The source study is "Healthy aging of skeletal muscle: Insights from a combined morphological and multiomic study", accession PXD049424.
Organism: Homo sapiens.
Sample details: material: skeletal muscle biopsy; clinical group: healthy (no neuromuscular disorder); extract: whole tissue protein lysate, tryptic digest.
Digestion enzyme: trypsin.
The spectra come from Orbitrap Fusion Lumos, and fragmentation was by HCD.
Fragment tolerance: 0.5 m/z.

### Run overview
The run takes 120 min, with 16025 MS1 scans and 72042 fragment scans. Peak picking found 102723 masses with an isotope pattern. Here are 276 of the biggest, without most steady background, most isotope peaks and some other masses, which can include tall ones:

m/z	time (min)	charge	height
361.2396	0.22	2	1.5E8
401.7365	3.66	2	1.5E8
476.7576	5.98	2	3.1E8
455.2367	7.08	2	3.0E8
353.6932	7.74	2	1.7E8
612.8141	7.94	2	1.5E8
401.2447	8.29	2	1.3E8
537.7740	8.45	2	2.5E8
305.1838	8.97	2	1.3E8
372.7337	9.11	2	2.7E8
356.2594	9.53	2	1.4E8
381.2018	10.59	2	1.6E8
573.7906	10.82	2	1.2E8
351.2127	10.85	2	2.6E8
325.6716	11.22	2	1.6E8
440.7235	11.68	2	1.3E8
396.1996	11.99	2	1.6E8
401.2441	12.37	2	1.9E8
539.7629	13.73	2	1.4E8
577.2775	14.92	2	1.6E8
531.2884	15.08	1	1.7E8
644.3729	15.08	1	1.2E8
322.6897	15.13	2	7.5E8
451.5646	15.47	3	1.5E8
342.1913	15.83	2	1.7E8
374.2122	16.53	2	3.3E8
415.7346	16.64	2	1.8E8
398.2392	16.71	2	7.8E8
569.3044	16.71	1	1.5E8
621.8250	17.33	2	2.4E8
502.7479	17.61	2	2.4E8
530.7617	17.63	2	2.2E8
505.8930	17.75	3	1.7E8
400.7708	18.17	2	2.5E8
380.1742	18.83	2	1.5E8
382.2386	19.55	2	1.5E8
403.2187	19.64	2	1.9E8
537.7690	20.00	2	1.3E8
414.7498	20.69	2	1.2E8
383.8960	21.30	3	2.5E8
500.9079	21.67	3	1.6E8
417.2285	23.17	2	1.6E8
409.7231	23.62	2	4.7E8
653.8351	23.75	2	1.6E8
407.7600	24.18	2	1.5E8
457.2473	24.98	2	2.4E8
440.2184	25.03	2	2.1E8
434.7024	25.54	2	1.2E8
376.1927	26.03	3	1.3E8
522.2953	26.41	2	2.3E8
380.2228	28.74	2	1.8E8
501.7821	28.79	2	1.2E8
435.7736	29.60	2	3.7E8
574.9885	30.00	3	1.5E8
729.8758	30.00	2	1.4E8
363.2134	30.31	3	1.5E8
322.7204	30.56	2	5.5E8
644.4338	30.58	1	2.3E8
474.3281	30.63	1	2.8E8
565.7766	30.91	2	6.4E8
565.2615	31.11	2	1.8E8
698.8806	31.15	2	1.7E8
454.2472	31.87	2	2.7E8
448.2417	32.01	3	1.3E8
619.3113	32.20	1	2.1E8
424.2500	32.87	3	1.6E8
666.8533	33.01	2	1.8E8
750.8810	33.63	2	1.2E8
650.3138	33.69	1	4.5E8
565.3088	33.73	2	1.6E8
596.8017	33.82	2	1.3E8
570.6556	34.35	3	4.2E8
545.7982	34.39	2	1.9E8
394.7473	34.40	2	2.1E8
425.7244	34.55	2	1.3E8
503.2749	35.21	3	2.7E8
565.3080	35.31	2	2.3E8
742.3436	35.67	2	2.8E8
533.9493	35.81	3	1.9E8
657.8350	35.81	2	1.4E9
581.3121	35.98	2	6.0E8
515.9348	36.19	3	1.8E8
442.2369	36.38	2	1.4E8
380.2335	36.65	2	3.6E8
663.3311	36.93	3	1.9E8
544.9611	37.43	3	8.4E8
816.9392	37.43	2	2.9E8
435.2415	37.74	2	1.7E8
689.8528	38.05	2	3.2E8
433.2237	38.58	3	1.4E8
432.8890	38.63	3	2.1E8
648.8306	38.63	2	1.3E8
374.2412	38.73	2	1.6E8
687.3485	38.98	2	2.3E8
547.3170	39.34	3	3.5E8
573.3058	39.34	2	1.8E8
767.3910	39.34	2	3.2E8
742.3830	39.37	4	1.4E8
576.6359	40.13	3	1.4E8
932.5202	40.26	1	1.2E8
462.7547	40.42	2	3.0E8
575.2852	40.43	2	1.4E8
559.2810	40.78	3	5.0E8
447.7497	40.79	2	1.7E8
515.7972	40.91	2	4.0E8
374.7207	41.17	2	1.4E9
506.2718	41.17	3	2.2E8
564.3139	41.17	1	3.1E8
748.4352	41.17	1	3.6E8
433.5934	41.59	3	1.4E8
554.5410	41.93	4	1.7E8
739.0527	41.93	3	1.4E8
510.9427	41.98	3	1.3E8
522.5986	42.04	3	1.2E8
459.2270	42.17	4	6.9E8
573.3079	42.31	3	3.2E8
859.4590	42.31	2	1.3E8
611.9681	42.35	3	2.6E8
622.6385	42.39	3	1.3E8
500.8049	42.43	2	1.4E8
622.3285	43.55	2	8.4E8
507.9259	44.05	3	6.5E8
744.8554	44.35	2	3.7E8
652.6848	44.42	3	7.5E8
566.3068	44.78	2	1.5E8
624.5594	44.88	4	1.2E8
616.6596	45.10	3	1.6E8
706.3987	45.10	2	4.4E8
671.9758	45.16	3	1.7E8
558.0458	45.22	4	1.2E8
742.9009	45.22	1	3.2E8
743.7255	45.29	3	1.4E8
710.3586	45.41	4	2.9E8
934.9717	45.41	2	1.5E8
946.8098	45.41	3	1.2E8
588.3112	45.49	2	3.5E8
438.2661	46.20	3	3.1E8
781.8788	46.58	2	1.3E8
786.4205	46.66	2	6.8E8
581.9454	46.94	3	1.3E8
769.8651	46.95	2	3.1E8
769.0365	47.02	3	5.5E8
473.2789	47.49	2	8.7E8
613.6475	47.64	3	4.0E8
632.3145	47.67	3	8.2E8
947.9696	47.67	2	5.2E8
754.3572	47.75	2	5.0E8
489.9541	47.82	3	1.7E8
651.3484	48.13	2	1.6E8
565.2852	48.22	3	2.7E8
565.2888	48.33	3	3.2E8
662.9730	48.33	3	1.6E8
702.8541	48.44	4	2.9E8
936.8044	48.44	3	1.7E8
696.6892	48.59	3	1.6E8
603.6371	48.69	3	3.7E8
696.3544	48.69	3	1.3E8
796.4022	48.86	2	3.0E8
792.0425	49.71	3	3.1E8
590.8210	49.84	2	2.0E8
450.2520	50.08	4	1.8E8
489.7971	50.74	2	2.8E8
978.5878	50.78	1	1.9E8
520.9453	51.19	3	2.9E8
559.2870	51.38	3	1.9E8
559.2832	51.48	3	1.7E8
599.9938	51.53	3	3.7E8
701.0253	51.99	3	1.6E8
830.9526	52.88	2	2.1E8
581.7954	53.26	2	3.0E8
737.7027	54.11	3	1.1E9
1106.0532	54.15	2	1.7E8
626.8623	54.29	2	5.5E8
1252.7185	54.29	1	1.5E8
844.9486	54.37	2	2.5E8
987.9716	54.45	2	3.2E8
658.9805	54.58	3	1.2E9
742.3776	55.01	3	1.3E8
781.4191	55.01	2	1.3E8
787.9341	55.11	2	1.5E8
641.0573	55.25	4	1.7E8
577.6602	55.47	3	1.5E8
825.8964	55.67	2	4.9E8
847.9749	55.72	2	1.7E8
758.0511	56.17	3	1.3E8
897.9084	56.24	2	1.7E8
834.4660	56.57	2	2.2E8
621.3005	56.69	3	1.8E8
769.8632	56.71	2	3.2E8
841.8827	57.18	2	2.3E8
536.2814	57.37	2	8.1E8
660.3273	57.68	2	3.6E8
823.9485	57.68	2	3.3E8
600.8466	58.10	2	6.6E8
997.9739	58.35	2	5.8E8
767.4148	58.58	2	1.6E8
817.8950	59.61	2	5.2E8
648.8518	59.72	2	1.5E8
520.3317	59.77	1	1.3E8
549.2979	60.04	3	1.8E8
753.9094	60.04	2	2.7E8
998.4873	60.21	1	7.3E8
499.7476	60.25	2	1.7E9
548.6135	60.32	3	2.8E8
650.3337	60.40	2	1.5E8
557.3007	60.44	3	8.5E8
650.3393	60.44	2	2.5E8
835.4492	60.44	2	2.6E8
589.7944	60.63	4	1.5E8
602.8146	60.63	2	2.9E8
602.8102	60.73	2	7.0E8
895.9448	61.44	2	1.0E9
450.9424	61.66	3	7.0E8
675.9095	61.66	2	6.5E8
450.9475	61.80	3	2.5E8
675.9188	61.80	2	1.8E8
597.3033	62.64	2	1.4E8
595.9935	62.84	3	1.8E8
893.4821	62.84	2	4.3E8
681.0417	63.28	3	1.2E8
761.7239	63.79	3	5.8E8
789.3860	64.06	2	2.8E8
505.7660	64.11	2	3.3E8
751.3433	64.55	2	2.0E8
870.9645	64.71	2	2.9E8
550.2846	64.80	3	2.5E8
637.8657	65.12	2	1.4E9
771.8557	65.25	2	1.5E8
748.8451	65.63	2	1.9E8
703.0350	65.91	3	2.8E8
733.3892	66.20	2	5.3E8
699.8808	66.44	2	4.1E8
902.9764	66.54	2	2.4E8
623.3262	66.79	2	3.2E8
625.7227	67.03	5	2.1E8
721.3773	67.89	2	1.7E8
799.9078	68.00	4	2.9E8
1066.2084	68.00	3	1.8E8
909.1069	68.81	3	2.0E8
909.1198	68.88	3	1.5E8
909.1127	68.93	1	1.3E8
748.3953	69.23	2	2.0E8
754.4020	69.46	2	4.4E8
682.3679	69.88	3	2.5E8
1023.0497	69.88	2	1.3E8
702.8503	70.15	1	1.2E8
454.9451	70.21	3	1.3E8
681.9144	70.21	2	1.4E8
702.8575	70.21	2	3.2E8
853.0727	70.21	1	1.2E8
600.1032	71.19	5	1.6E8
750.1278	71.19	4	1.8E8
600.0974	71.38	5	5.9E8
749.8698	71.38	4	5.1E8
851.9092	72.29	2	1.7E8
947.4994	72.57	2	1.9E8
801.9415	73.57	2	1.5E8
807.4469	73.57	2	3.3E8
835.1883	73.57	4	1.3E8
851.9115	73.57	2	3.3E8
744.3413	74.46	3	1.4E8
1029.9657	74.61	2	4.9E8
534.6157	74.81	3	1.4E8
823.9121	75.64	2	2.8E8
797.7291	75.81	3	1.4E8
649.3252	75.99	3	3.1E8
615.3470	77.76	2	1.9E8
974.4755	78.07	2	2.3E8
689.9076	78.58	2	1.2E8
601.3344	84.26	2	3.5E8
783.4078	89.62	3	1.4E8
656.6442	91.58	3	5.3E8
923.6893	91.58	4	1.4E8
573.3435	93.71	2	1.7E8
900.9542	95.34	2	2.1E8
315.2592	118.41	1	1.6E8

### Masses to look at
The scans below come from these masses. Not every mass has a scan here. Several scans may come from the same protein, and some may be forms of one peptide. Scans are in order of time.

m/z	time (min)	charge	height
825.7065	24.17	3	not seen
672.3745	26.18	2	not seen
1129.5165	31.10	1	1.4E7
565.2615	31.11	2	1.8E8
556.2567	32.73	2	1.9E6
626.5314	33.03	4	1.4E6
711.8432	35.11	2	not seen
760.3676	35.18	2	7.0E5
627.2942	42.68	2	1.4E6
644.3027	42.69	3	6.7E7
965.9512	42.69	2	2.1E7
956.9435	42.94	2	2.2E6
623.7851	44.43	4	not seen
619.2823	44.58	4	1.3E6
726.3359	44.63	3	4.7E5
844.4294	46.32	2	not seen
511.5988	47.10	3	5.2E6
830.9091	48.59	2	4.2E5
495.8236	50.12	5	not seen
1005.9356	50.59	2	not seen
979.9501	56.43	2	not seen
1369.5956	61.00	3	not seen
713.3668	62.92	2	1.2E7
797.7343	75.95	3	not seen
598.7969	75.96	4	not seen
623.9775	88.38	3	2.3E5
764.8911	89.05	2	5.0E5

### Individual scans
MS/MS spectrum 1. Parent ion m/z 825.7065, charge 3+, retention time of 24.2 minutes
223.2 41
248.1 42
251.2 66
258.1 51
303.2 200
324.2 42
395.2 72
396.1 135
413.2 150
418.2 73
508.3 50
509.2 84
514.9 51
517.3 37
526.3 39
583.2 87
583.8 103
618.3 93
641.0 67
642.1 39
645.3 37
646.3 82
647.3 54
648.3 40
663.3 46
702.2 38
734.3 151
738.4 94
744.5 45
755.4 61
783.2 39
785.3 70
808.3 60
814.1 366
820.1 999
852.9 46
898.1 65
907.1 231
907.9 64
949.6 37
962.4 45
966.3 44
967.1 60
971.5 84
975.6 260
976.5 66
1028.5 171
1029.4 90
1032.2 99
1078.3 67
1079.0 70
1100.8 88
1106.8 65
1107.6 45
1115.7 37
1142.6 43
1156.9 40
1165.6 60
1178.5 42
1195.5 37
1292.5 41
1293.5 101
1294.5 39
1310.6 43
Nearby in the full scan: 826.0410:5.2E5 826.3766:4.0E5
Fragment assignments:
ion	m/z
a(2)	248.1
b(2)-H2O	258.1
y(3)	303.2
b(3)-H2O	395.2
b(3)-NH3	396.1
b(3)	413.2
y(4)	418.2
b(4)-H2O	508.3
b(4)-NH3	509.2
y(10)++	514.9
y(5)	517.3
b(4)	526.3
y(11)++	583.2
y(6)	618.3
y(12)++	641.0
b(5)-H2O	645.3
b(5)-NH3	646.3
b(5)	663.3
y(20)+++	734.3
y(7)-NH3	738.4
y(7)	755.4
y(15)++	785.3
y(16)++	814.1
precursor-H2O+++	820.1
y(17)++	907.1
y(9)	971.5
y(18)++	975.6
y(10)	1028.5
y(19)++	1032.2
y(20)++	1100.8
b(20)++	1115.7
y(11)	1165.6
b(10)-NH3	1178.5
b(10)	1195.5
b(11)-H2O	1292.5
b(11)-NH3	1293.5
b(11)-NH3 isotope	1294.5
b(11)	1310.6
Peptide: QFHLHWGSSDDHGSEHTVDGVK
Posterior probability: 0.99
Competing matches: none

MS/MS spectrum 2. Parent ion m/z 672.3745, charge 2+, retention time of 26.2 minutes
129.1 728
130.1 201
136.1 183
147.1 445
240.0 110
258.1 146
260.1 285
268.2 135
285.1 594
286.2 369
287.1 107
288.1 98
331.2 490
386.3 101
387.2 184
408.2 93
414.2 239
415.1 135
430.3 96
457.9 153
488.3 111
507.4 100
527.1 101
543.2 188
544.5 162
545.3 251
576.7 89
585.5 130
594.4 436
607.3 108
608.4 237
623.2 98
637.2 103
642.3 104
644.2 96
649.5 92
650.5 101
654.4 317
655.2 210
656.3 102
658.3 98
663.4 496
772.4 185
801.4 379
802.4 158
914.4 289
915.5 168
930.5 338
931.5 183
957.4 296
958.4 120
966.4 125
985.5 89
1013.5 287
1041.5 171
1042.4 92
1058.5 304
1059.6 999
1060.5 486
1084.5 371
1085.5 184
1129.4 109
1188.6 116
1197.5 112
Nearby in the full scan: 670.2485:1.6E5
Fragment assignments:
ion	m/z
a(1)	129.1
y(1)	147.1
y(2)	260.1
b(2)-NH3	268.2
b(2)	285.1
y(3)	331.2
a(3)	386.3
b(3)	414.2
y(4)	430.3
b(7)++	457.9
b(8)++	507.4
b(4)	543.2
y(10)++	594.4
precursor-H2O++	663.4
y(7)	801.4
y(7) isotope	802.4
b(7)	914.4
b(7) isotope	915.5
y(8)	930.5
y(8) isotope	931.5
a(8)	985.5
b(8)	1013.5
y(9)-H2O	1041.5
y(9)-H2O isotope	1042.4
y(9)	1059.6
y(9) isotope	1060.5
b(9)	1084.5
b(9) isotope	1085.5
b(10)	1197.5
Peptide: K[+27.9949]KEEEELVALK
Posterior probability: 0.65
Competing matches: KK[+27.9949]EEEELVALK (prob. 0.20)
The site of the modification is ambiguous.

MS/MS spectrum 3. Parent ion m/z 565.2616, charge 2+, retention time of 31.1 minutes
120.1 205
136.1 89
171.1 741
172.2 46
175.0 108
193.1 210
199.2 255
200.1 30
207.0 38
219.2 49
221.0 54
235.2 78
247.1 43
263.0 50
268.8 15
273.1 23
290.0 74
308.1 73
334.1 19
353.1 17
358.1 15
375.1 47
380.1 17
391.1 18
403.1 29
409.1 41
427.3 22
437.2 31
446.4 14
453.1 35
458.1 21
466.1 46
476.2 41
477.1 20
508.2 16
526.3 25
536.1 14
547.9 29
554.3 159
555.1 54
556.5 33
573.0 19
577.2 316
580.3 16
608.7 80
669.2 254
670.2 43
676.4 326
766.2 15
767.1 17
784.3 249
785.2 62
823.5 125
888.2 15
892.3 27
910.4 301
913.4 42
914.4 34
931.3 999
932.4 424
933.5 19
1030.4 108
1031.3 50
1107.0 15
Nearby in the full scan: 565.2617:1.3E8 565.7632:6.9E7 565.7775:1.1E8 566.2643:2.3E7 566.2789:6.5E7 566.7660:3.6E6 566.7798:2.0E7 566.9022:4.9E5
Fragment assignments:
ion	m/z
imm F	120.1
imm Y	136.1
a(2)	171.1
y(1)	175.0
b(2)	199.2
y(2)-NH3	273.1
y(2)	290.0
y(3)	453.1
y(7)++	466.1
y(4)	554.3
y(4) isotope	555.1
y(5)	669.2
y(5) isotope	670.2
y(6)	784.3
y(6) isotope	785.2
y(7)-H2O	913.4
y(7)	931.3
y(7) isotope	932.4
y(8)	1030.4
y(8) isotope	1031.3
Peptide: VVFDDTYDR
Posterior probability: 0.99
Competing matches: none

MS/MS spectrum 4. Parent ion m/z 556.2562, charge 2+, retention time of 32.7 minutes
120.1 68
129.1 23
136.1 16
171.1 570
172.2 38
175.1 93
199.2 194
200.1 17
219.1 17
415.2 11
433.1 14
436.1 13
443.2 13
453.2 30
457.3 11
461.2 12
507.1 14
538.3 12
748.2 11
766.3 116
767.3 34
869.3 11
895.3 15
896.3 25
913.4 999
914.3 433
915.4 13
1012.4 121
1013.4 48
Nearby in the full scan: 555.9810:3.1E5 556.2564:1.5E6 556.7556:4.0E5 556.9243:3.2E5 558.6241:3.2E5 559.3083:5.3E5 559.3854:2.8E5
Fragment assignments:
ion	m/z
imm F	120.1
imm Y	136.1
a(2)	171.1
y(1)	175.1
b(2)	199.2
b(4)-H2O	443.2
y(3)	453.2
y(6)	766.3
y(6) isotope	767.3
y(7)-NH3	896.3
y(7)	913.4
y(7) isotope	914.3
y(8)	1012.4
y(8) isotope	1013.4
Peptide: VVFDD[-18.0106]TYDR
Posterior probability: 0.45
Competing matches: VVFDDT[-18.0106]YDR (prob. 0.20); VVFD[-18.0106]DTYDR (prob. 0.20)
The site of the modification is ambiguous.

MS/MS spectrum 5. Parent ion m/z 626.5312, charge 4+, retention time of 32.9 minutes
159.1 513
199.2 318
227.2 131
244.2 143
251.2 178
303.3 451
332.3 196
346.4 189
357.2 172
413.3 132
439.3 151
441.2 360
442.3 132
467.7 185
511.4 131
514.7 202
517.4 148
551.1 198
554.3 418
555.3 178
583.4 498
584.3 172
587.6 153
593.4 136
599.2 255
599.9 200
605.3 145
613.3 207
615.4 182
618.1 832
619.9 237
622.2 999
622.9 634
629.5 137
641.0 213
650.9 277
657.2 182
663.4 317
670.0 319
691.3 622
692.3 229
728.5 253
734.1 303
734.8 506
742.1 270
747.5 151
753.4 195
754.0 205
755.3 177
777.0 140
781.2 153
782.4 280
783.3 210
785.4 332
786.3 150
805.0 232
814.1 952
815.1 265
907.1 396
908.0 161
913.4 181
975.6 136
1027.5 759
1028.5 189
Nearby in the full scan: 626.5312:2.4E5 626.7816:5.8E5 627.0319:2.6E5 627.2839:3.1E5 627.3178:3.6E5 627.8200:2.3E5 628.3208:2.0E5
Against scan 1, the neutral mass is about 28.00 Da heavier. Shared peaks include that scan's y(7), y(11)++, y(12)++, y(15)++, y(16)++, y(17)++, y(18)++ and y(20)+++. Moved by the same mass: that scan's b(3) to 441.2, b(4) to 554.3, b(5) to 691.3.
Fragment assignments:
ion	m/z
imm W	159.1
y(3)	303.3
b(5)++	346.4
a(3)	413.3
b(6)++	439.3
b(3)	441.2
b(3) isotope	442.3
b(7)++	467.7
b(8)++	511.4
y(5)	517.4
b(4)	554.3
b(4) isotope	555.3
y(11)++	583.4
y(17)+++	605.3
y(6)	618.1
precursor-H2O++++	622.2
y(12)++	641.0
y(18)+++	650.9
b(17)+++ or a(5)	663.4
b(11)++	670.0
b(5)	691.3
b(5) isotope	692.3
y(20)+++	734.1
y(14)++	742.1
y(7)	755.3
y(15)++	785.4
y(16)++	814.1
y(17)++	907.1
y(18)++	975.6
Peptide: [+27.9949]-QFHLHWGSSDDHGSEHTVDGVK
Posterior probability: 0.85
Competing matches: none

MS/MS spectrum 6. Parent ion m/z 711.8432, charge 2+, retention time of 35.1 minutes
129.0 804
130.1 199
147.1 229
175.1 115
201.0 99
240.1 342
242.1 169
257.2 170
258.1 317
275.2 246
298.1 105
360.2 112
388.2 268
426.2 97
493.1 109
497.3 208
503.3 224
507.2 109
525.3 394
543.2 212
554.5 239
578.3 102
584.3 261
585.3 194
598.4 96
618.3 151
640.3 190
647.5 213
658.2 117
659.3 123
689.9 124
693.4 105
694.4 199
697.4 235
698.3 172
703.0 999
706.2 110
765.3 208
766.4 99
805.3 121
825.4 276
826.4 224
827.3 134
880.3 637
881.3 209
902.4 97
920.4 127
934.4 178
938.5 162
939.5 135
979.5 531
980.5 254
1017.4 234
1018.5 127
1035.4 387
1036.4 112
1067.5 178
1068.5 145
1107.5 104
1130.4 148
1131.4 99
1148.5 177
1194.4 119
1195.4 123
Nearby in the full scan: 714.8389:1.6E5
Fragment assignments:
ion	m/z
y(1)-H2O	129.0
y(1)	147.1
y(2)-H2O	257.2
y(2)-NH3	258.1
y(2)	275.2
b(3)-H2O	298.1
y(3)	388.2
b(4)-H2O	426.2
y(4)	503.3
b(5)-H2O	525.3
b(5)	543.2
y(9)++	554.5
y(5)	618.3
b(6)-H2O	640.3
y(11)++	647.5
b(6)	658.2
precursor-H2O++	703.0
y(6)	765.3
y(6) isotope	766.4
b(7)	805.3
y(7)	880.3
y(7) isotope	881.3
b(8)-H2O	902.4
b(8)	920.4
y(8)	979.5
y(8) isotope	980.5
b(9)-H2O	1017.4
b(9)-H2O isotope	1018.5
b(9)	1035.4
b(9) isotope	1036.4
y(9)	1107.5
b(10)-H2O	1130.4
b(10)	1148.5
Peptide: EGEKVDFDDIQK
Posterior probability: 0.99
Competing matches: none

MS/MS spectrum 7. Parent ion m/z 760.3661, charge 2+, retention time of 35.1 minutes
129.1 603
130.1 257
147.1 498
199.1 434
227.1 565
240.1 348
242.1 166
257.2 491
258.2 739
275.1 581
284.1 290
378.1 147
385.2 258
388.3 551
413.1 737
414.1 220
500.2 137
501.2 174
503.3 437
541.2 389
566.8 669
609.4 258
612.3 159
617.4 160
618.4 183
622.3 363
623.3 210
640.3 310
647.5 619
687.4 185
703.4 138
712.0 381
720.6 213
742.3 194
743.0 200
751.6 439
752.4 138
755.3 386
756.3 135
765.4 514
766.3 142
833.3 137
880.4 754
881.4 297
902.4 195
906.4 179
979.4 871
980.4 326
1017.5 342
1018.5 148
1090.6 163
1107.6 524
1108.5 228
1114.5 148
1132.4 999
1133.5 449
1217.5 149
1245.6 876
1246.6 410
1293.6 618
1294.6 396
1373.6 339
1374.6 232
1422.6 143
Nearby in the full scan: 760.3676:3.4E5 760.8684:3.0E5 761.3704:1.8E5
Compared with scan 6, the neutral mass is about 97.05 Da heavier. Shared peaks include scan 6's y(3), y(4), y(5), y(6), y(7), y(8), y(9) and y(11)++. Shifted by that mass: that scan's b(5) to 640.3 (b(6) here), b(6) to 755.3 (b(7) here), b(7) to 902.4 (b(8) here), b(8) to 1017.5 (b(9) here), b(9) to 1132.4 (b(10) here).
Fragment assignments:
ion	m/z
y(1)-H2O	129.1
y(1)	147.1
a(2)	199.1
b(2)	227.1
y(2)-H2O	257.2
y(2)	275.1
b(3)	284.1
a(4)	385.2
y(3)	388.3
b(4)	413.1
b(4) isotope	414.1
y(4)	503.3
b(5)	541.2
b(10)++	566.8
a(6)	612.3
y(5)	618.4
b(6)-H2O	622.3
b(6)	640.3
y(11)++	647.5
b(12)++	687.4
y(12)++	712.0
precursor-H2O++	751.6
b(7)	755.3
b(7) isotope	756.3
y(6)	765.4
y(6) isotope	766.3
y(7)	880.4
y(7) isotope	881.4
b(8)	902.4
y(8)	979.4
y(8) isotope	980.4
b(9)	1017.5
b(9) isotope	1018.5
y(9)-NH3	1090.6
y(9)	1107.6
y(9) isotope	1108.5
b(10)-H2O	1114.5
b(10)	1132.4
b(10) isotope	1133.5
a(11)	1217.5
b(11)	1245.6
b(11) isotope	1246.6
y(11)	1293.6
y(11) isotope	1294.6
b(12)	1373.6
b(12) isotope	1374.6
y(12)	1422.6
Peptide: PEGEKVDFDDIQK
Posterior probability: 0.99
Competing matches: none

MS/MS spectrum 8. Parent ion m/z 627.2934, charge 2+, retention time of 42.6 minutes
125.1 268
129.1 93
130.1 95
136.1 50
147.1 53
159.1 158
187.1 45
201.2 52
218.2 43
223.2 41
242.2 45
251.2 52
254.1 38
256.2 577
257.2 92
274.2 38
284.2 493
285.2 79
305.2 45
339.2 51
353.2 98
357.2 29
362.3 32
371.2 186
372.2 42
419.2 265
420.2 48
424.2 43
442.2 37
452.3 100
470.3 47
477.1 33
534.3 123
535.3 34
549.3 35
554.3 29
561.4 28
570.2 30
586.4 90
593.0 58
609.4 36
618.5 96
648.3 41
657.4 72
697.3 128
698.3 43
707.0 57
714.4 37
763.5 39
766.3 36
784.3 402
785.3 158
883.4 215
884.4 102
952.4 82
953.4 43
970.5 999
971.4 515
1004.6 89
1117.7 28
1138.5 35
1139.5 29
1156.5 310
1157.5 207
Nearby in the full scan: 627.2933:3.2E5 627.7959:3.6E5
Fragment assignments:
ion	m/z
y(1)-H2O	129.1
y(1)-NH3	130.1
imm Y	136.1
y(1)	147.1
imm W	159.1
y(2)-NH3	201.2
y(2)	218.2
a(2)	256.2
b(2)	284.2
y(3)	305.2
b(3)-H2O	353.2
y(4)	362.3
b(3)	371.2
b(3) isotope	372.2
y(5)	419.2
y(5) isotope	420.2
b(4)-H2O	452.3
b(4)	470.3
y(6)	534.3
y(6) isotope	535.3
precursor-H2O++	618.5
y(7)	697.3
y(7) isotope	698.3
y(8)-H2O	766.3
y(8)	784.3
y(8) isotope	785.3
y(9)	883.4
y(9) isotope	884.4
y(10)-H2O	952.4
y(10)	970.5
y(10) isotope	971.4
y(11)-H2O	1138.5
y(11)	1156.5
y(11) isotope	1157.5
Peptide: PWSVSYDGGSAK
Posterior probability: 0.99
Competing matches: none

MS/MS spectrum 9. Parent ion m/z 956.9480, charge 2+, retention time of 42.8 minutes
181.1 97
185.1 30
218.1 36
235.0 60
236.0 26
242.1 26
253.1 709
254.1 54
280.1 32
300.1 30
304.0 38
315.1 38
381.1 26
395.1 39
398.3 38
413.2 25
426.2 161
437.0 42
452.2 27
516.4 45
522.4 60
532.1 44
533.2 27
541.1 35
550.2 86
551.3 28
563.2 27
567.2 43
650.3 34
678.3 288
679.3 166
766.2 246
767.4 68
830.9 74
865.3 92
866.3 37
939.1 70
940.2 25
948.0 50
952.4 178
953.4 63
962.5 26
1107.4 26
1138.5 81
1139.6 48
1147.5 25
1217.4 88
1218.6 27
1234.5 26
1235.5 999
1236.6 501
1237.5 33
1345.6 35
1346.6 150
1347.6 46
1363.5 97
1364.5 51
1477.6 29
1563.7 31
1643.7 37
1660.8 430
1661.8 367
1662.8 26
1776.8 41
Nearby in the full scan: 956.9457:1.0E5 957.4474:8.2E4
Fragment assignments:
ion	m/z
y(2)	218.1
b(2)-H2O	235.0
b(2)	253.1
y(6)	516.4
b(5)-H2O	532.1
b(5)	550.2
b(5) isotope	551.3
a(6)	650.3
b(6)	678.3
y(7)	679.3
y(8)	766.2
y(8) isotope	767.4
y(16)++	830.9
y(9)	865.3
y(9) isotope	866.3
precursor-H2O++	948.0
y(10)	952.4
y(10) isotope	953.4
y(11)	1138.5
y(11) isotope	1139.6
b(10)	1147.5
b(11)-NH3 or y(12)-H2O	1217.4
b(11)	1234.5
y(12)	1235.5
y(12) isotope	1236.6
y(13)-H2O	1345.6
y(13)-NH3	1346.6
y(13)-NH3 isotope	1347.6
y(13)	1363.5
y(13) isotope	1364.5
b(13)-NH3	1477.6
y(15)	1563.7
y(16)-NH3	1643.7
y(16)	1660.8
y(16) isotope	1661.8
Peptide: HDPSLQPWSVSYD[-18.0106]GGSAK
Posterior probability: 0.75
Competing matches: HDPSLQPWSVSYDGGS[-18.0106]AK (prob. 0.15)
The site of the modification is ambiguous.

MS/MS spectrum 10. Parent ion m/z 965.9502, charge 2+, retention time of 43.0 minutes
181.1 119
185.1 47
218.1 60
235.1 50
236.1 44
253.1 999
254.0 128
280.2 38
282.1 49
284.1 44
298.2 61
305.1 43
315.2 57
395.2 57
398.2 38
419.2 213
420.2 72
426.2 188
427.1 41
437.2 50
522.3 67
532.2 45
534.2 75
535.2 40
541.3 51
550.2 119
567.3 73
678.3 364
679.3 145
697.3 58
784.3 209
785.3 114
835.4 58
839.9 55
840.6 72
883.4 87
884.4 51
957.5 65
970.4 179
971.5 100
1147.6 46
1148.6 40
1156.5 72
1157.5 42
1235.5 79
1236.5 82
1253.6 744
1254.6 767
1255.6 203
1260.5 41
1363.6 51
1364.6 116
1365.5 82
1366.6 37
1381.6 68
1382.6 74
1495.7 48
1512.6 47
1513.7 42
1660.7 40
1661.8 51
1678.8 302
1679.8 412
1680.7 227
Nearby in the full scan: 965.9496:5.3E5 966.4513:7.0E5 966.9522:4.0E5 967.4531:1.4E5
Against scan 8, this peptide measures about 677.31 Da heavier. The two peak together, so the shorter may have broken off the longer in the ion source. Recurring here: scan 8's y(3), y(5), y(6), y(7), y(8), y(9), y(10) and y(11). Shifted by that mass: that scan's b(4) to 1147.6 (b(10) here).
Fragment assignments:
ion	m/z
y(2)	218.1
b(2)-H2O	235.1
b(2)	253.1
y(3)	305.1
y(5)	419.2
y(5) isotope	420.2
b(4)	437.2
a(5)	522.3
b(5)-H2O	532.2
y(6)	534.2
b(5)	550.2
b(6)	678.3
y(7)	697.3
y(8)	784.3
y(8) isotope	785.3
y(16)++	839.9
y(9)	883.4
y(9) isotope	884.4
y(10)	970.4
y(10) isotope	971.5
b(10)	1147.6
b(10) isotope	1148.6
y(11)	1156.5
y(11) isotope	1157.5
y(12)-H2O	1235.5
y(12)-NH3	1236.5
y(12)	1253.6
y(13)-H2O	1363.6
y(13)-NH3	1364.6
y(13)-NH3 isotope	1365.5
y(13)	1381.6
b(13)-NH3	1495.7
b(13)	1512.6
b(13) isotope	1513.7
y(16)-H2O	1660.7
y(16)-NH3	1661.8
y(16)	1678.8
Peptide: HDPSLQPWSVSYDGGSAK
Posterior probability: 0.99
Competing matches: none

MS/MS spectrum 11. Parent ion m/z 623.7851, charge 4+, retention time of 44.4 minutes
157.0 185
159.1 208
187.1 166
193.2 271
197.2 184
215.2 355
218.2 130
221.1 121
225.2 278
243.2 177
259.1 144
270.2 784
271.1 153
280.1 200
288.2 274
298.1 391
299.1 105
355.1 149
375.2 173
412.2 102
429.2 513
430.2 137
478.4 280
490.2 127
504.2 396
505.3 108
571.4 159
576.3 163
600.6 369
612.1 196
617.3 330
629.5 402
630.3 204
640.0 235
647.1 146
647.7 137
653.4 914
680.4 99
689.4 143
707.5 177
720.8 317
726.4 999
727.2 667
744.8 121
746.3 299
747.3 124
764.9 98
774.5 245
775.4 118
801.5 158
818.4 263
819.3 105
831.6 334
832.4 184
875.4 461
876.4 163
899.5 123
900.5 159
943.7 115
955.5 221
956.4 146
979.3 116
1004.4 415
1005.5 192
Fragment assignments:
ion	m/z
imm W	159.1
y(4)++	215.2
y(2)	218.2
a(2)	288.2
b(2)-H2O	298.1
b(3)-H2O	355.1
y(4)-NH3	412.2
y(4)	429.2
y(4) isotope	430.2
y(8)++	478.4
y(9)++	571.4
y(5)	576.3
y(15)+++	600.6
y(16)+++	629.5
y(17)+++	653.4
y(6)	689.4
y(19)+++	726.4
y(12)++	746.3
y(13)++	774.5
y(7)	818.4
y(7) isotope	819.3
y(14)++	831.6
y(16)++	943.7
y(8)	955.5
y(8) isotope	956.4
y(17)++	979.3
Peptide: EWGYASHNGPDHWHELFPNAK
Posterior probability: 0.99
Competing matches: none

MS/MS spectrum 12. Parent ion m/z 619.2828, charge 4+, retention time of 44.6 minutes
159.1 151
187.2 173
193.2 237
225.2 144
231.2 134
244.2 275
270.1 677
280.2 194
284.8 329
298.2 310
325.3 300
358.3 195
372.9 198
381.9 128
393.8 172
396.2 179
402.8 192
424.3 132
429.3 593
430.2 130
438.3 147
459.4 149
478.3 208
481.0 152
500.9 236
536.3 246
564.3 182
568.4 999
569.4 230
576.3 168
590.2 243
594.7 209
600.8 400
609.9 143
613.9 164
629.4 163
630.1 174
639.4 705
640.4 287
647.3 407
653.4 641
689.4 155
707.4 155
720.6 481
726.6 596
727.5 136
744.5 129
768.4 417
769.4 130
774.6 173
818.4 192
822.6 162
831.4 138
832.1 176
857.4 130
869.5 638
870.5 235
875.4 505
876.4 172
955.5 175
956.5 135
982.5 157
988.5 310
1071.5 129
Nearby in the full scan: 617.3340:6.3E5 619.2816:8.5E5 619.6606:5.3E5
Fragment assignments:
ion	m/z
imm W	159.1
b(2)-H2O	298.2
y(4)	429.3
y(4) isotope	430.2
y(8)++	478.3
b(4)	536.3
y(5)	576.3
y(17)+++	647.3
y(6)	689.4
y(19)+++	720.6
y(13)++	774.6
y(7)	818.4
y(14)++	831.4
y(8)	955.5
y(8) isotope	956.5
Peptide: EWGYAS[-18.0106]HNGPDHWHELFPNAK
Posterior probability: 0.35
Competing matches: E[-18.0106]WGYASHNGPDHWHELFPNAK (prob. 0.25); EWGYASHNGPD[-18.0106]HWHELFPNAK (prob. 0.20)
The site of the modification is ambiguous.

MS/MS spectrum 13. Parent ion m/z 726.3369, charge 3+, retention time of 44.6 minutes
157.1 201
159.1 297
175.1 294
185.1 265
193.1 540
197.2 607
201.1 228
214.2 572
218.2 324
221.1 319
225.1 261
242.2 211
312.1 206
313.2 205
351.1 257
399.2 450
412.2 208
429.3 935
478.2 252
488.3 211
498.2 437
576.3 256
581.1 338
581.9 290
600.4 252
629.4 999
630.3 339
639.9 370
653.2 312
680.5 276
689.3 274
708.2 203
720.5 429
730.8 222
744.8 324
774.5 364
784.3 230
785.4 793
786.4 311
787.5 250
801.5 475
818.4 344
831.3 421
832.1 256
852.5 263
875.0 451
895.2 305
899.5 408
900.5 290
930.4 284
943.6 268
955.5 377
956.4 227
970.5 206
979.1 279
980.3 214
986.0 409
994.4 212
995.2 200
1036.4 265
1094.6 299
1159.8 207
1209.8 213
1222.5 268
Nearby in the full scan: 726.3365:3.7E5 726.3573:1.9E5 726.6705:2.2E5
Against scan 11, this peptide measures about 315.12 Da lighter. Shared peaks include that scan's y(8)++, y(13)++, y(14)++, y(15)+++, y(16)++, y(16)+++, y(17)++ and y(17)+++.
Fragment assignments:
ion	m/z
imm W	159.1
a(2)	193.1
y(2)-NH3	201.1
y(2)	218.2
b(2)	221.1
y(4)-NH3	412.2
y(4)	429.3
y(8)++	478.2
a(5)	488.3
y(5)	576.3
y(15)+++	600.4
y(16)+++	629.4
y(10)++	639.9
y(17)+++	653.2
b(12)++	680.5
y(6)	689.3
precursor-H2O+++	720.5
b(13)++	744.8
y(13)++	774.5
b(8)	784.3
b(14)++	801.5
y(7)	818.4
y(14)++	831.3
b(15)++	875.0
y(16)++	943.6
y(8)	955.5
y(8) isotope	956.4
y(17)++	979.1
b(17)++	980.3
b(10)	1036.4
b(11)	1222.5
Peptide: GYASHNGPDHWHELFPNAK
Posterior probability: 0.99
Competing matches: none

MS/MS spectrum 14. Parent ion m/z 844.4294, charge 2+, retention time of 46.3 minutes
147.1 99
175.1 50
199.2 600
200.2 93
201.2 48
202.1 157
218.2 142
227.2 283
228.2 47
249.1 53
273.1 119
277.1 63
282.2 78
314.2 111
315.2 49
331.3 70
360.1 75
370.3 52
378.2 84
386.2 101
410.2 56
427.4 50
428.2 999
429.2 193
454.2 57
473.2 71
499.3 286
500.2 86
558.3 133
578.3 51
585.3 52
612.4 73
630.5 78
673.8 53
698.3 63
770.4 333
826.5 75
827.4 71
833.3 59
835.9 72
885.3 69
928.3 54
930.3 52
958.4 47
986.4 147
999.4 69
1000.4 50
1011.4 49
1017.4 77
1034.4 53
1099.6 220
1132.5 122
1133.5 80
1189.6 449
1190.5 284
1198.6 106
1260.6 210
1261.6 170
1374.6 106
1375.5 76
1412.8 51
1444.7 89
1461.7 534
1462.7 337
Fragment assignments: nothing assigned
Peptide: unidentified

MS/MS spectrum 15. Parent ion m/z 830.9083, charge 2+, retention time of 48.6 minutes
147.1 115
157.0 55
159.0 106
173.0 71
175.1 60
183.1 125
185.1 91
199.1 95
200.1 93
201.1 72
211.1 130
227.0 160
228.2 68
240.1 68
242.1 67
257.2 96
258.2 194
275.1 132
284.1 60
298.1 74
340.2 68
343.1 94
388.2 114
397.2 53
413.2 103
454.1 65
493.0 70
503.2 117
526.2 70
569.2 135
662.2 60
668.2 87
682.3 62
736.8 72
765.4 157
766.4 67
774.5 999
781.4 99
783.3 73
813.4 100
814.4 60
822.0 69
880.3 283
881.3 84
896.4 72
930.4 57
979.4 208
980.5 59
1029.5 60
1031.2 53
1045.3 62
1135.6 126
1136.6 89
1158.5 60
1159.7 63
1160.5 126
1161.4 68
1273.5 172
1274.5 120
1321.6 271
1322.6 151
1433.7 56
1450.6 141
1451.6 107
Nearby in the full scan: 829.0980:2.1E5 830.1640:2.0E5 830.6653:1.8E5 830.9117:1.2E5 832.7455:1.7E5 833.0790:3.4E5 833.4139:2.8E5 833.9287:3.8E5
Compared with scan 7, the neutral mass is about 141.08 Da heavier. The peaks in common include that scan's y(1), y(2), y(3), y(4), y(6), y(7) and y(8). Moved by the same mass: that scan's b(5) to 682.3 (b(6) here), b(6) to 781.4 (b(7) here), b(7) to 896.4 (b(8) here), b(9) to 1158.5 (b(10) here), b(10) to 1273.5 (b(11) here).
Fragment assignments:
ion	m/z
y(1)	147.1
a(2)	183.1
b(2)	211.1
y(2)-H2O	257.2
y(2)-NH3	258.2
y(2)	275.1
b(3)	340.2
y(3)	388.2
b(4)	397.2
y(4)	503.2
b(5)	526.2
b(6)	682.3
y(6)	765.4
y(6) isotope	766.4
y(13)++	774.5
b(7)	781.4
precursor-H2O++	822.0
y(7)	880.3
y(7) isotope	881.3
b(8)	896.4
y(8)	979.4
y(8) isotope	980.5
y(9)	1135.6
y(9) isotope	1136.6
b(10)	1158.5
b(11)	1273.5
b(11) isotope	1274.5
y(11)	1321.6
y(11) isotope	1322.6
y(12)-NH3	1433.7
y(12)	1450.6
y(12) isotope	1451.6
Peptide: IPEGEK[+27.9949]VDFDDIQK
Posterior probability: 0.90
Competing matches: none

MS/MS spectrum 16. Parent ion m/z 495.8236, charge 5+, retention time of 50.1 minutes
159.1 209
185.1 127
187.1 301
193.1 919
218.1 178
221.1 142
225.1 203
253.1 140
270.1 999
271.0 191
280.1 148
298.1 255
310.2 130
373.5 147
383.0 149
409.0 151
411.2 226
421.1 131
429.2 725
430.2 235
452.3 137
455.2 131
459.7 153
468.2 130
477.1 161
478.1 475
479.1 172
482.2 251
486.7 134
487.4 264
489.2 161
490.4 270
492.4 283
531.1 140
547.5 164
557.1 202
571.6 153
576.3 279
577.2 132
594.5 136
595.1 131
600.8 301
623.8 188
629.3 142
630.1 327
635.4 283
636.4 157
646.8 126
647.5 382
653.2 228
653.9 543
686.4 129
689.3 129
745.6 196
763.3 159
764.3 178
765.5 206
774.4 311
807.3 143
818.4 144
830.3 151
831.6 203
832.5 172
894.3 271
Compared with scan 11, the neutral mass is about 17.03 Da lighter. Recurring here: scan 11's y(2), y(4), y(5), y(6), y(7) and y(13)++. Moved by the same mass, divided by the ion's charge: that scan's y(17)+++ to 647.5.
Fragment assignments:
ion	m/z
imm W	159.1
y(2)	218.1
b(2)-H2O	298.1
y(4)	429.2
y(4) isotope	430.2
precursor-H2O^5	492.4
y(5)	576.3
y(5) isotope	577.2
y(17)+++	647.5
y(6)	689.3
y(13)++	774.4
y(7)	818.4
Peptide: EWGYASHN[-17.0265]GPDHWHELFPNAK
Posterior probability: 0.60
Competing matches: none

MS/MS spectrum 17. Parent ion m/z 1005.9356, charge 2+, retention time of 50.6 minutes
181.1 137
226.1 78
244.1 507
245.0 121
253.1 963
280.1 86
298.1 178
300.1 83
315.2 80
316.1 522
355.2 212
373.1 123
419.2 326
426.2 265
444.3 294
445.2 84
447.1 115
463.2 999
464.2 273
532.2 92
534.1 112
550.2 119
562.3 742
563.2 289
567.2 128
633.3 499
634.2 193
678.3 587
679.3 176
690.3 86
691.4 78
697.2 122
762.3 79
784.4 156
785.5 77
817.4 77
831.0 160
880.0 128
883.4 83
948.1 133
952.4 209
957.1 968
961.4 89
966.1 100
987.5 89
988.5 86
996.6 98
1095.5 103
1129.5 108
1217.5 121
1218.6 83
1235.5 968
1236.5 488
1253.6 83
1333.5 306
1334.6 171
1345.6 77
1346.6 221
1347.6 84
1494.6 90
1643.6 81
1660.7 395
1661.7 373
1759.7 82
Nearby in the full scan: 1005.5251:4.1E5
Against scan 10, this peptide measures about 79.97 Da heavier. Recurring here: that scan's b(2), b(5), b(6), y(5), y(6), y(7), y(8) and y(9). Shifted by that mass, divided by the ion's charge: that scan's y(11) to 1236.5, y(12) to 1333.5, y(16)++ to 880.0.
Fragment assignments:
ion	m/z
b(2)	253.1
y(5)	419.2
b(5)-H2O	532.2
y(6)	534.1
b(5)	550.2
b(6)	678.3
b(12)-H3PO4++	690.3
y(7)	697.2
y(8)	784.4
y(8) isotope	785.5
y(16)-H3PO4++	831.0
y(16)++	880.0
y(9)	883.4
y(10)-H3PO4	952.4
precursor-H3PO4++	957.1
b(8)	961.4
b(10)-H3PO4	1129.5
y(12)-H3PO4	1235.5
y(11)	1236.5
y(12)	1333.5
y(12) isotope	1334.6
b(13)-H3PO4	1494.6
y(15)-H2O	1643.6
y(16)-H3PO4	1660.7
y(15)	1661.7
Peptide: HDPSLQPWS[+79.9663]VSYDGGSAK
Posterior probability: 0.95
Competing matches: none

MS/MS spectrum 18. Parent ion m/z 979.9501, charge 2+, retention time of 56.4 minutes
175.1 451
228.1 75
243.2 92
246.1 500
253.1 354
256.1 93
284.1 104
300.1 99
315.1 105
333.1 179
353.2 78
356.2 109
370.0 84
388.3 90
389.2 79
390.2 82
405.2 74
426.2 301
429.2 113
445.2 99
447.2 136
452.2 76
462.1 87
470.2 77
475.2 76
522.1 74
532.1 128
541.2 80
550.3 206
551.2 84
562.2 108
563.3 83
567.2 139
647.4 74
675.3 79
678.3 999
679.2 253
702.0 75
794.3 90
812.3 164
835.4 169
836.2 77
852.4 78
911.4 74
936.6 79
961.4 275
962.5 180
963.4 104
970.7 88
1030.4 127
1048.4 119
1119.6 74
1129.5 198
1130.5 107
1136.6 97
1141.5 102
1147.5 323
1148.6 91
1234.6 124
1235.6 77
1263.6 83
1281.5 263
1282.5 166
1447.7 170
Fragment assignments: nothing assigned
Peptide: none found

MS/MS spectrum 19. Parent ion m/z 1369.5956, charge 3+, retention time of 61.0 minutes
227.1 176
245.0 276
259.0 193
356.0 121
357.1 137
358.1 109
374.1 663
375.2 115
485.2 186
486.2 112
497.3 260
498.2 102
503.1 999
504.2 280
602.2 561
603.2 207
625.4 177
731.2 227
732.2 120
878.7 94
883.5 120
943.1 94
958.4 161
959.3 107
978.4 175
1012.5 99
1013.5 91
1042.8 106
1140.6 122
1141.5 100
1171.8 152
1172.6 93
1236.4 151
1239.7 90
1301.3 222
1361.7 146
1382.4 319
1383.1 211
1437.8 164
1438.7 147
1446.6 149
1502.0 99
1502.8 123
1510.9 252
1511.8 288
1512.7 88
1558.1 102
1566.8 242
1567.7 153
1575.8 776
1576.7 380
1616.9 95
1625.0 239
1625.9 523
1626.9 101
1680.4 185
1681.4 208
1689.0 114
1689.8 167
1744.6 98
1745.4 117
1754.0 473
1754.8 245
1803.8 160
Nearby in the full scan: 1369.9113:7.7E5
Fragment assignments:
ion	m/z
y(2)-NH3 or b(2)-H2O	227.1
b(2)	245.0
b(3)-H2O	356.0
b(3)	374.1
b(3) isotope	375.2
b(4)-H2O	485.2
y(4)	497.3
y(4) isotope	498.2
b(4)	503.1
b(4) isotope	504.2
b(5)	602.2
b(5) isotope	603.2
y(5)	625.4
b(6)	731.2
b(6) isotope	732.2
y(7)	883.5
b(8)	958.4
b(8) isotope	959.3
y(16)++	978.4
y(8)	1012.5
y(17)++	1042.8
y(9)	1140.6
y(9) isotope	1141.5
y(19)++	1171.8
y(20)++	1236.4
y(10)	1239.7
y(22)++	1382.4
y(23)++	1446.6
y(24)++	1510.9
y(26)++	1625.0
y(27)++	1689.0
Peptide: [+42.0106]-SDEEVEQVEEQYEEEEEAQEEEEVQEEEKPRPK
Posterior probability: 0.90
Competing matches: none

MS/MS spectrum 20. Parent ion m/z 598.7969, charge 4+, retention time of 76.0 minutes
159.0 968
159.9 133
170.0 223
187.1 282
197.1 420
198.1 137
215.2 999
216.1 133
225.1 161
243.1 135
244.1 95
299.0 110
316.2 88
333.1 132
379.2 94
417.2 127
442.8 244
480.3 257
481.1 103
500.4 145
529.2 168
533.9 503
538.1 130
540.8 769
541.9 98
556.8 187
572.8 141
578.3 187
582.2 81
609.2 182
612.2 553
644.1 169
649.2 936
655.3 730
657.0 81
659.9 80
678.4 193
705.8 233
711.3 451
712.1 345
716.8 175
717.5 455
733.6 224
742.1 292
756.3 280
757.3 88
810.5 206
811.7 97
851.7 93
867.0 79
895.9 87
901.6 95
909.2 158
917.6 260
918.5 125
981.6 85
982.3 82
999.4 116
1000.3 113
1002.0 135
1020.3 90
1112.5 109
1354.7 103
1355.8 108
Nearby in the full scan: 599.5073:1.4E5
Fragment assignments:
ion	m/z
imm W	159.0
a(2)	215.2
b(2)-H2O	225.1
b(2)	243.1
y(3)-NH3	316.2
y(3)	333.1
y(7)++	442.8
y(4)	480.3
y(4) isotope	481.1
y(8)++	500.4
y(13)+++	540.8
y(9)++	556.8
y(5)	609.2
y(15)+++	612.2
y(16)+++	655.3
y(12)++	742.1
y(6)	756.3
y(6) isotope	757.3
y(13)++	810.5
y(14)++	867.0
b(7) or y(15)-NH3++	909.2
y(15)++	917.6
y(16)++ or y(8)-NH3	982.3
y(8)	999.4
b(8)-NH3	1020.3
y(9)	1112.5
y(11)	1354.7
y(11) isotope	1355.8
Peptide: ELWETLHQLEIDKFEFGEK picked at isotope +1
Posterior probability: 0.35
Competing matches: ELWETLHQ[+0.9840]LEIDKFEFGEK (prob. 0.30)
The extra dalton could be deamidation or an isotope peak.

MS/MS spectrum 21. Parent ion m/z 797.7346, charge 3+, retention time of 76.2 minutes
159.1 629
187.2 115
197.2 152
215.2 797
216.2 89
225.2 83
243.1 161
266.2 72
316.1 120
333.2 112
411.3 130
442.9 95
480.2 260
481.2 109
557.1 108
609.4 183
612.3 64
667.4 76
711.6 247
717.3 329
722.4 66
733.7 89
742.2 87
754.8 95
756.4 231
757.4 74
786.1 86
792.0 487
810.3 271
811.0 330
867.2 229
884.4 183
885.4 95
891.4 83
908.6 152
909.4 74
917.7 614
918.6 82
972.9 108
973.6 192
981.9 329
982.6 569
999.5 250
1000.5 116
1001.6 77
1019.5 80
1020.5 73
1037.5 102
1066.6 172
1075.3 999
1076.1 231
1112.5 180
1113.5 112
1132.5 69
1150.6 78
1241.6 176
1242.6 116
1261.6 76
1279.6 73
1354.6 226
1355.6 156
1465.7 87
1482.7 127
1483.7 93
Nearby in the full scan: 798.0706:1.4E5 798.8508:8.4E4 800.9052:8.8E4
Fragment assignments:
ion	m/z
imm W	159.1
a(2)	215.2
b(2)-H2O	225.2
b(2)	243.1
y(3)-NH3	316.1
y(3)	333.2
b(3)-H2O	411.3
y(7)++	442.9
y(4)	480.2
y(4) isotope	481.2
y(9)++	557.1
y(5)	609.4
y(17)+++	717.3
y(12)++	742.2
b(12)++ or y(18)+++	754.8
y(6)	756.4
y(6) isotope	757.4
precursor-H2O+++	792.0
y(13)++	810.3
y(14)++	867.2
y(7)	884.4
y(7) isotope	885.4
b(7)-H2O	891.4
y(15)-H2O++	908.6
y(15)++	917.7
y(16)-H2O++	972.9
y(16)++	981.9
y(8)	999.5
y(8) isotope	1000.5
b(8)-H2O	1019.5
b(8)	1037.5
y(17)++	1075.3
y(9)	1112.5
y(9) isotope	1113.5
b(9)-H2O	1132.5
b(9)	1150.6
y(10)	1241.6
y(10) isotope	1242.6
b(10)-H2O	1261.6
b(10)	1279.6
y(11)	1354.6
y(11) isotope	1355.6
y(12)-NH3	1465.7
y(12)	1482.7
y(12) isotope	1483.7
Peptide: ELWETLHQLEIDKFEFGEK
Posterior probability: 0.99
Competing matches: none

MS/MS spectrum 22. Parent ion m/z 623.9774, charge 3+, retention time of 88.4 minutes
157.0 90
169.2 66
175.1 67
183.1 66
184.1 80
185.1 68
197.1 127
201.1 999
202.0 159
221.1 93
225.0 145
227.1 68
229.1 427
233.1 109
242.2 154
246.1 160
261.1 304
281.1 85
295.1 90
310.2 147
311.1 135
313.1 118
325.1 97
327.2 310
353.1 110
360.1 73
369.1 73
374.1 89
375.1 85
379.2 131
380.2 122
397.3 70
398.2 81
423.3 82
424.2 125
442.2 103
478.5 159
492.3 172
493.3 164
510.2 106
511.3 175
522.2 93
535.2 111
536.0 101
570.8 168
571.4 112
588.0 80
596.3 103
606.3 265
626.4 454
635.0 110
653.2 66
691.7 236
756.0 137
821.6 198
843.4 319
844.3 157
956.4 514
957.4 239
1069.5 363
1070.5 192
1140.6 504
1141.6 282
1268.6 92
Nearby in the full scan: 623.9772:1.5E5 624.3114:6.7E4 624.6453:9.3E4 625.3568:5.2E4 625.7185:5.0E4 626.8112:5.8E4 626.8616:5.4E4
Fragment assignments:
ion	m/z
y(1)-H2O	157.0
y(1)	175.1
a(2)	201.1
b(2)	229.1
y(2)	246.1
b(3)	360.1
y(4)	522.2
y(9)++	535.2
y(10)++	570.8
b(11)++	606.3
y(11)++	635.0
y(12)++	691.7
y(13)++	756.0
y(14)++	821.6
y(7)	843.4
y(7) isotope	844.3
y(8)	956.4
y(8) isotope	957.4
y(9)	1069.5
y(9) isotope	1070.5
y(10)	1140.6
y(10) isotope	1141.6
y(11)	1268.6
Peptide: DLMELQALID[-18.0106]SHFEAR
Posterior probability: 0.75
Competing matches: DLMELQALIDS[-18.0106]HFEAR (prob. 0.15)
The site of the modification is ambiguous.

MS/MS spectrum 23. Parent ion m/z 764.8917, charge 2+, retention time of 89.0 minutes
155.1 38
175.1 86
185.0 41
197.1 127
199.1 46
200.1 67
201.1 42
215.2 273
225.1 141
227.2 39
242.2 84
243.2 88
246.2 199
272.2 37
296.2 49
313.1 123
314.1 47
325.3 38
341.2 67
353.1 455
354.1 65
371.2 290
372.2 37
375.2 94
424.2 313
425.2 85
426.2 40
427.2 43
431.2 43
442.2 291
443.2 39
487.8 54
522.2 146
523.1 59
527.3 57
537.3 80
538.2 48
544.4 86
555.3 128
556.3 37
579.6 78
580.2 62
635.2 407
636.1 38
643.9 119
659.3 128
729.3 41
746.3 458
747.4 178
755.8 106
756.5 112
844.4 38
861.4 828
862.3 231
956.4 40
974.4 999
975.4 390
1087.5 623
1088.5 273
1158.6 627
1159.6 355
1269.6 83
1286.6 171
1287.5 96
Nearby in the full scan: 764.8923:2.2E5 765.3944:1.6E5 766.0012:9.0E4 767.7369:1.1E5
Fragment assignments:
ion	m/z
y(1)	175.1
a(2)	215.2
b(2)-H2O	225.1
b(2)	243.2
y(2)	246.2
b(3)-H2O	353.1
b(3)	371.2
b(3) isotope	372.2
y(3)	375.2
b(4)-H2O	424.2
y(7)++	431.2
b(4)	442.2
b(4) isotope	443.2
y(8)++	487.8
y(4)	522.2
y(4) isotope	523.1
a(5)	527.3
b(5)-H2O	537.3
y(9)++	544.4
b(5)	555.3
b(5) isotope	556.3
y(11)++	643.9
y(5)	659.3
y(6)-NH3	729.3
y(6)	746.3
y(6) isotope	747.4
precursor-H2O++	755.8
y(7)-NH3	844.4
y(7)	861.4
y(7) isotope	862.3
y(8)-H2O	956.4
y(8)	974.4
y(8) isotope	975.4
y(9)	1087.5
y(9) isotope	1088.5
y(10)	1158.6
y(10) isotope	1159.6
y(11)-NH3	1269.6
y(11)	1286.6
y(11) isotope	1287.5
Peptide: ELQALIDSHFEAR
Posterior probability: 0.99
Competing matches: none

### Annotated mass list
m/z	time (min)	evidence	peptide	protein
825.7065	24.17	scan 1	QFHLHWGSSDDHGSEHTVDGVK	CA3
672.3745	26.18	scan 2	K[+27.9949]KEEEELVALK (site uncertain)	TNNT3 (or a close relative)
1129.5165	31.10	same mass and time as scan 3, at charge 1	VVFDDTYDR	CA3
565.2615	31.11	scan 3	VVFDDTYDR	CA3
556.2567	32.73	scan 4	VVFDD[-18.0106]TYDR (site uncertain)	CA3
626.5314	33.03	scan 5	[+27.9949]-QFHLHWGSSDDHGSEHTVDGVK	CA3
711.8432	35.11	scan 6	EGEKVDFDDIQK	TNNT3
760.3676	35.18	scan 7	PEGEKVDFDDIQK	TNNT3
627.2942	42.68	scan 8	PWSVSYDGGSAK	CA3
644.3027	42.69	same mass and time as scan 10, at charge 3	HDPSLQPWSVSYDGGSAK	CA3
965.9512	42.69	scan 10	HDPSLQPWSVSYDGGSAK	CA3
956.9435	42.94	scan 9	HDPSLQPWSVSYD[-18.0106]GGSAK (site uncertain)	CA3
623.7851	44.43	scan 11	EWGYASHNGPDHWHELFPNAK	CA3
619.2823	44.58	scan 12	EWGYAS[-18.0106]HNGPDHWHELFPNAK (only a guess)	CA3, if the peptide is right
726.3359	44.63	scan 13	GYASHNGPDHWHELFPNAK	CA3
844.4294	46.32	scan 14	not assigned	-
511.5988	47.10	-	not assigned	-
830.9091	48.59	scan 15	IPEGEK[+27.9949]VDFDDIQK	TNNT3
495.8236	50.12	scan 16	EWGYASHN[-17.0265]GPDHWHELFPNAK (uncertain)	CA3, if the peptide is right
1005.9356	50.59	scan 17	HDPSLQPWS[+79.9663]VSYDGGSAK	CA3
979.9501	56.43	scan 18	not assigned	-
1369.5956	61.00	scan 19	[+42.0106]-SDEEVEQVEEQYEEEEEAQEEEEVQEEEKPRPK	a variant or close relative of TNNT3
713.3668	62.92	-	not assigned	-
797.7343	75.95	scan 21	ELWETLHQLEIDKFEFGEK	TNNT3
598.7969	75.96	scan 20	ELWETLHQLEIDKFEFGEK picked at isotope +1 (only a guess)	TNNT3, if the peptide is right
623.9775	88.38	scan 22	DLMELQALID[-18.0106]SHFEAR (site uncertain)	TNNT3
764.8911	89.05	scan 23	ELQALIDSHFEAR	TNNT3

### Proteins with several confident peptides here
- Scans 1, 3, 4, 5, 8, 9, 10, 11, 13 and 17: 6 peptides of Carbonic anhydrase 3 (CA3, P07451). These scans cover residues 4-24, 40-57, 68-76 and 92-113 of its 260 residues. Scans 12 and 16 may belong here too.
- Scans 2, 6, 7, 15, 19, 21, 22 and 23: 8 peptides of Troponin T, fast skeletal muscle (TNNT3, P45378) or of its close relatives. Scan 20 may belong here too.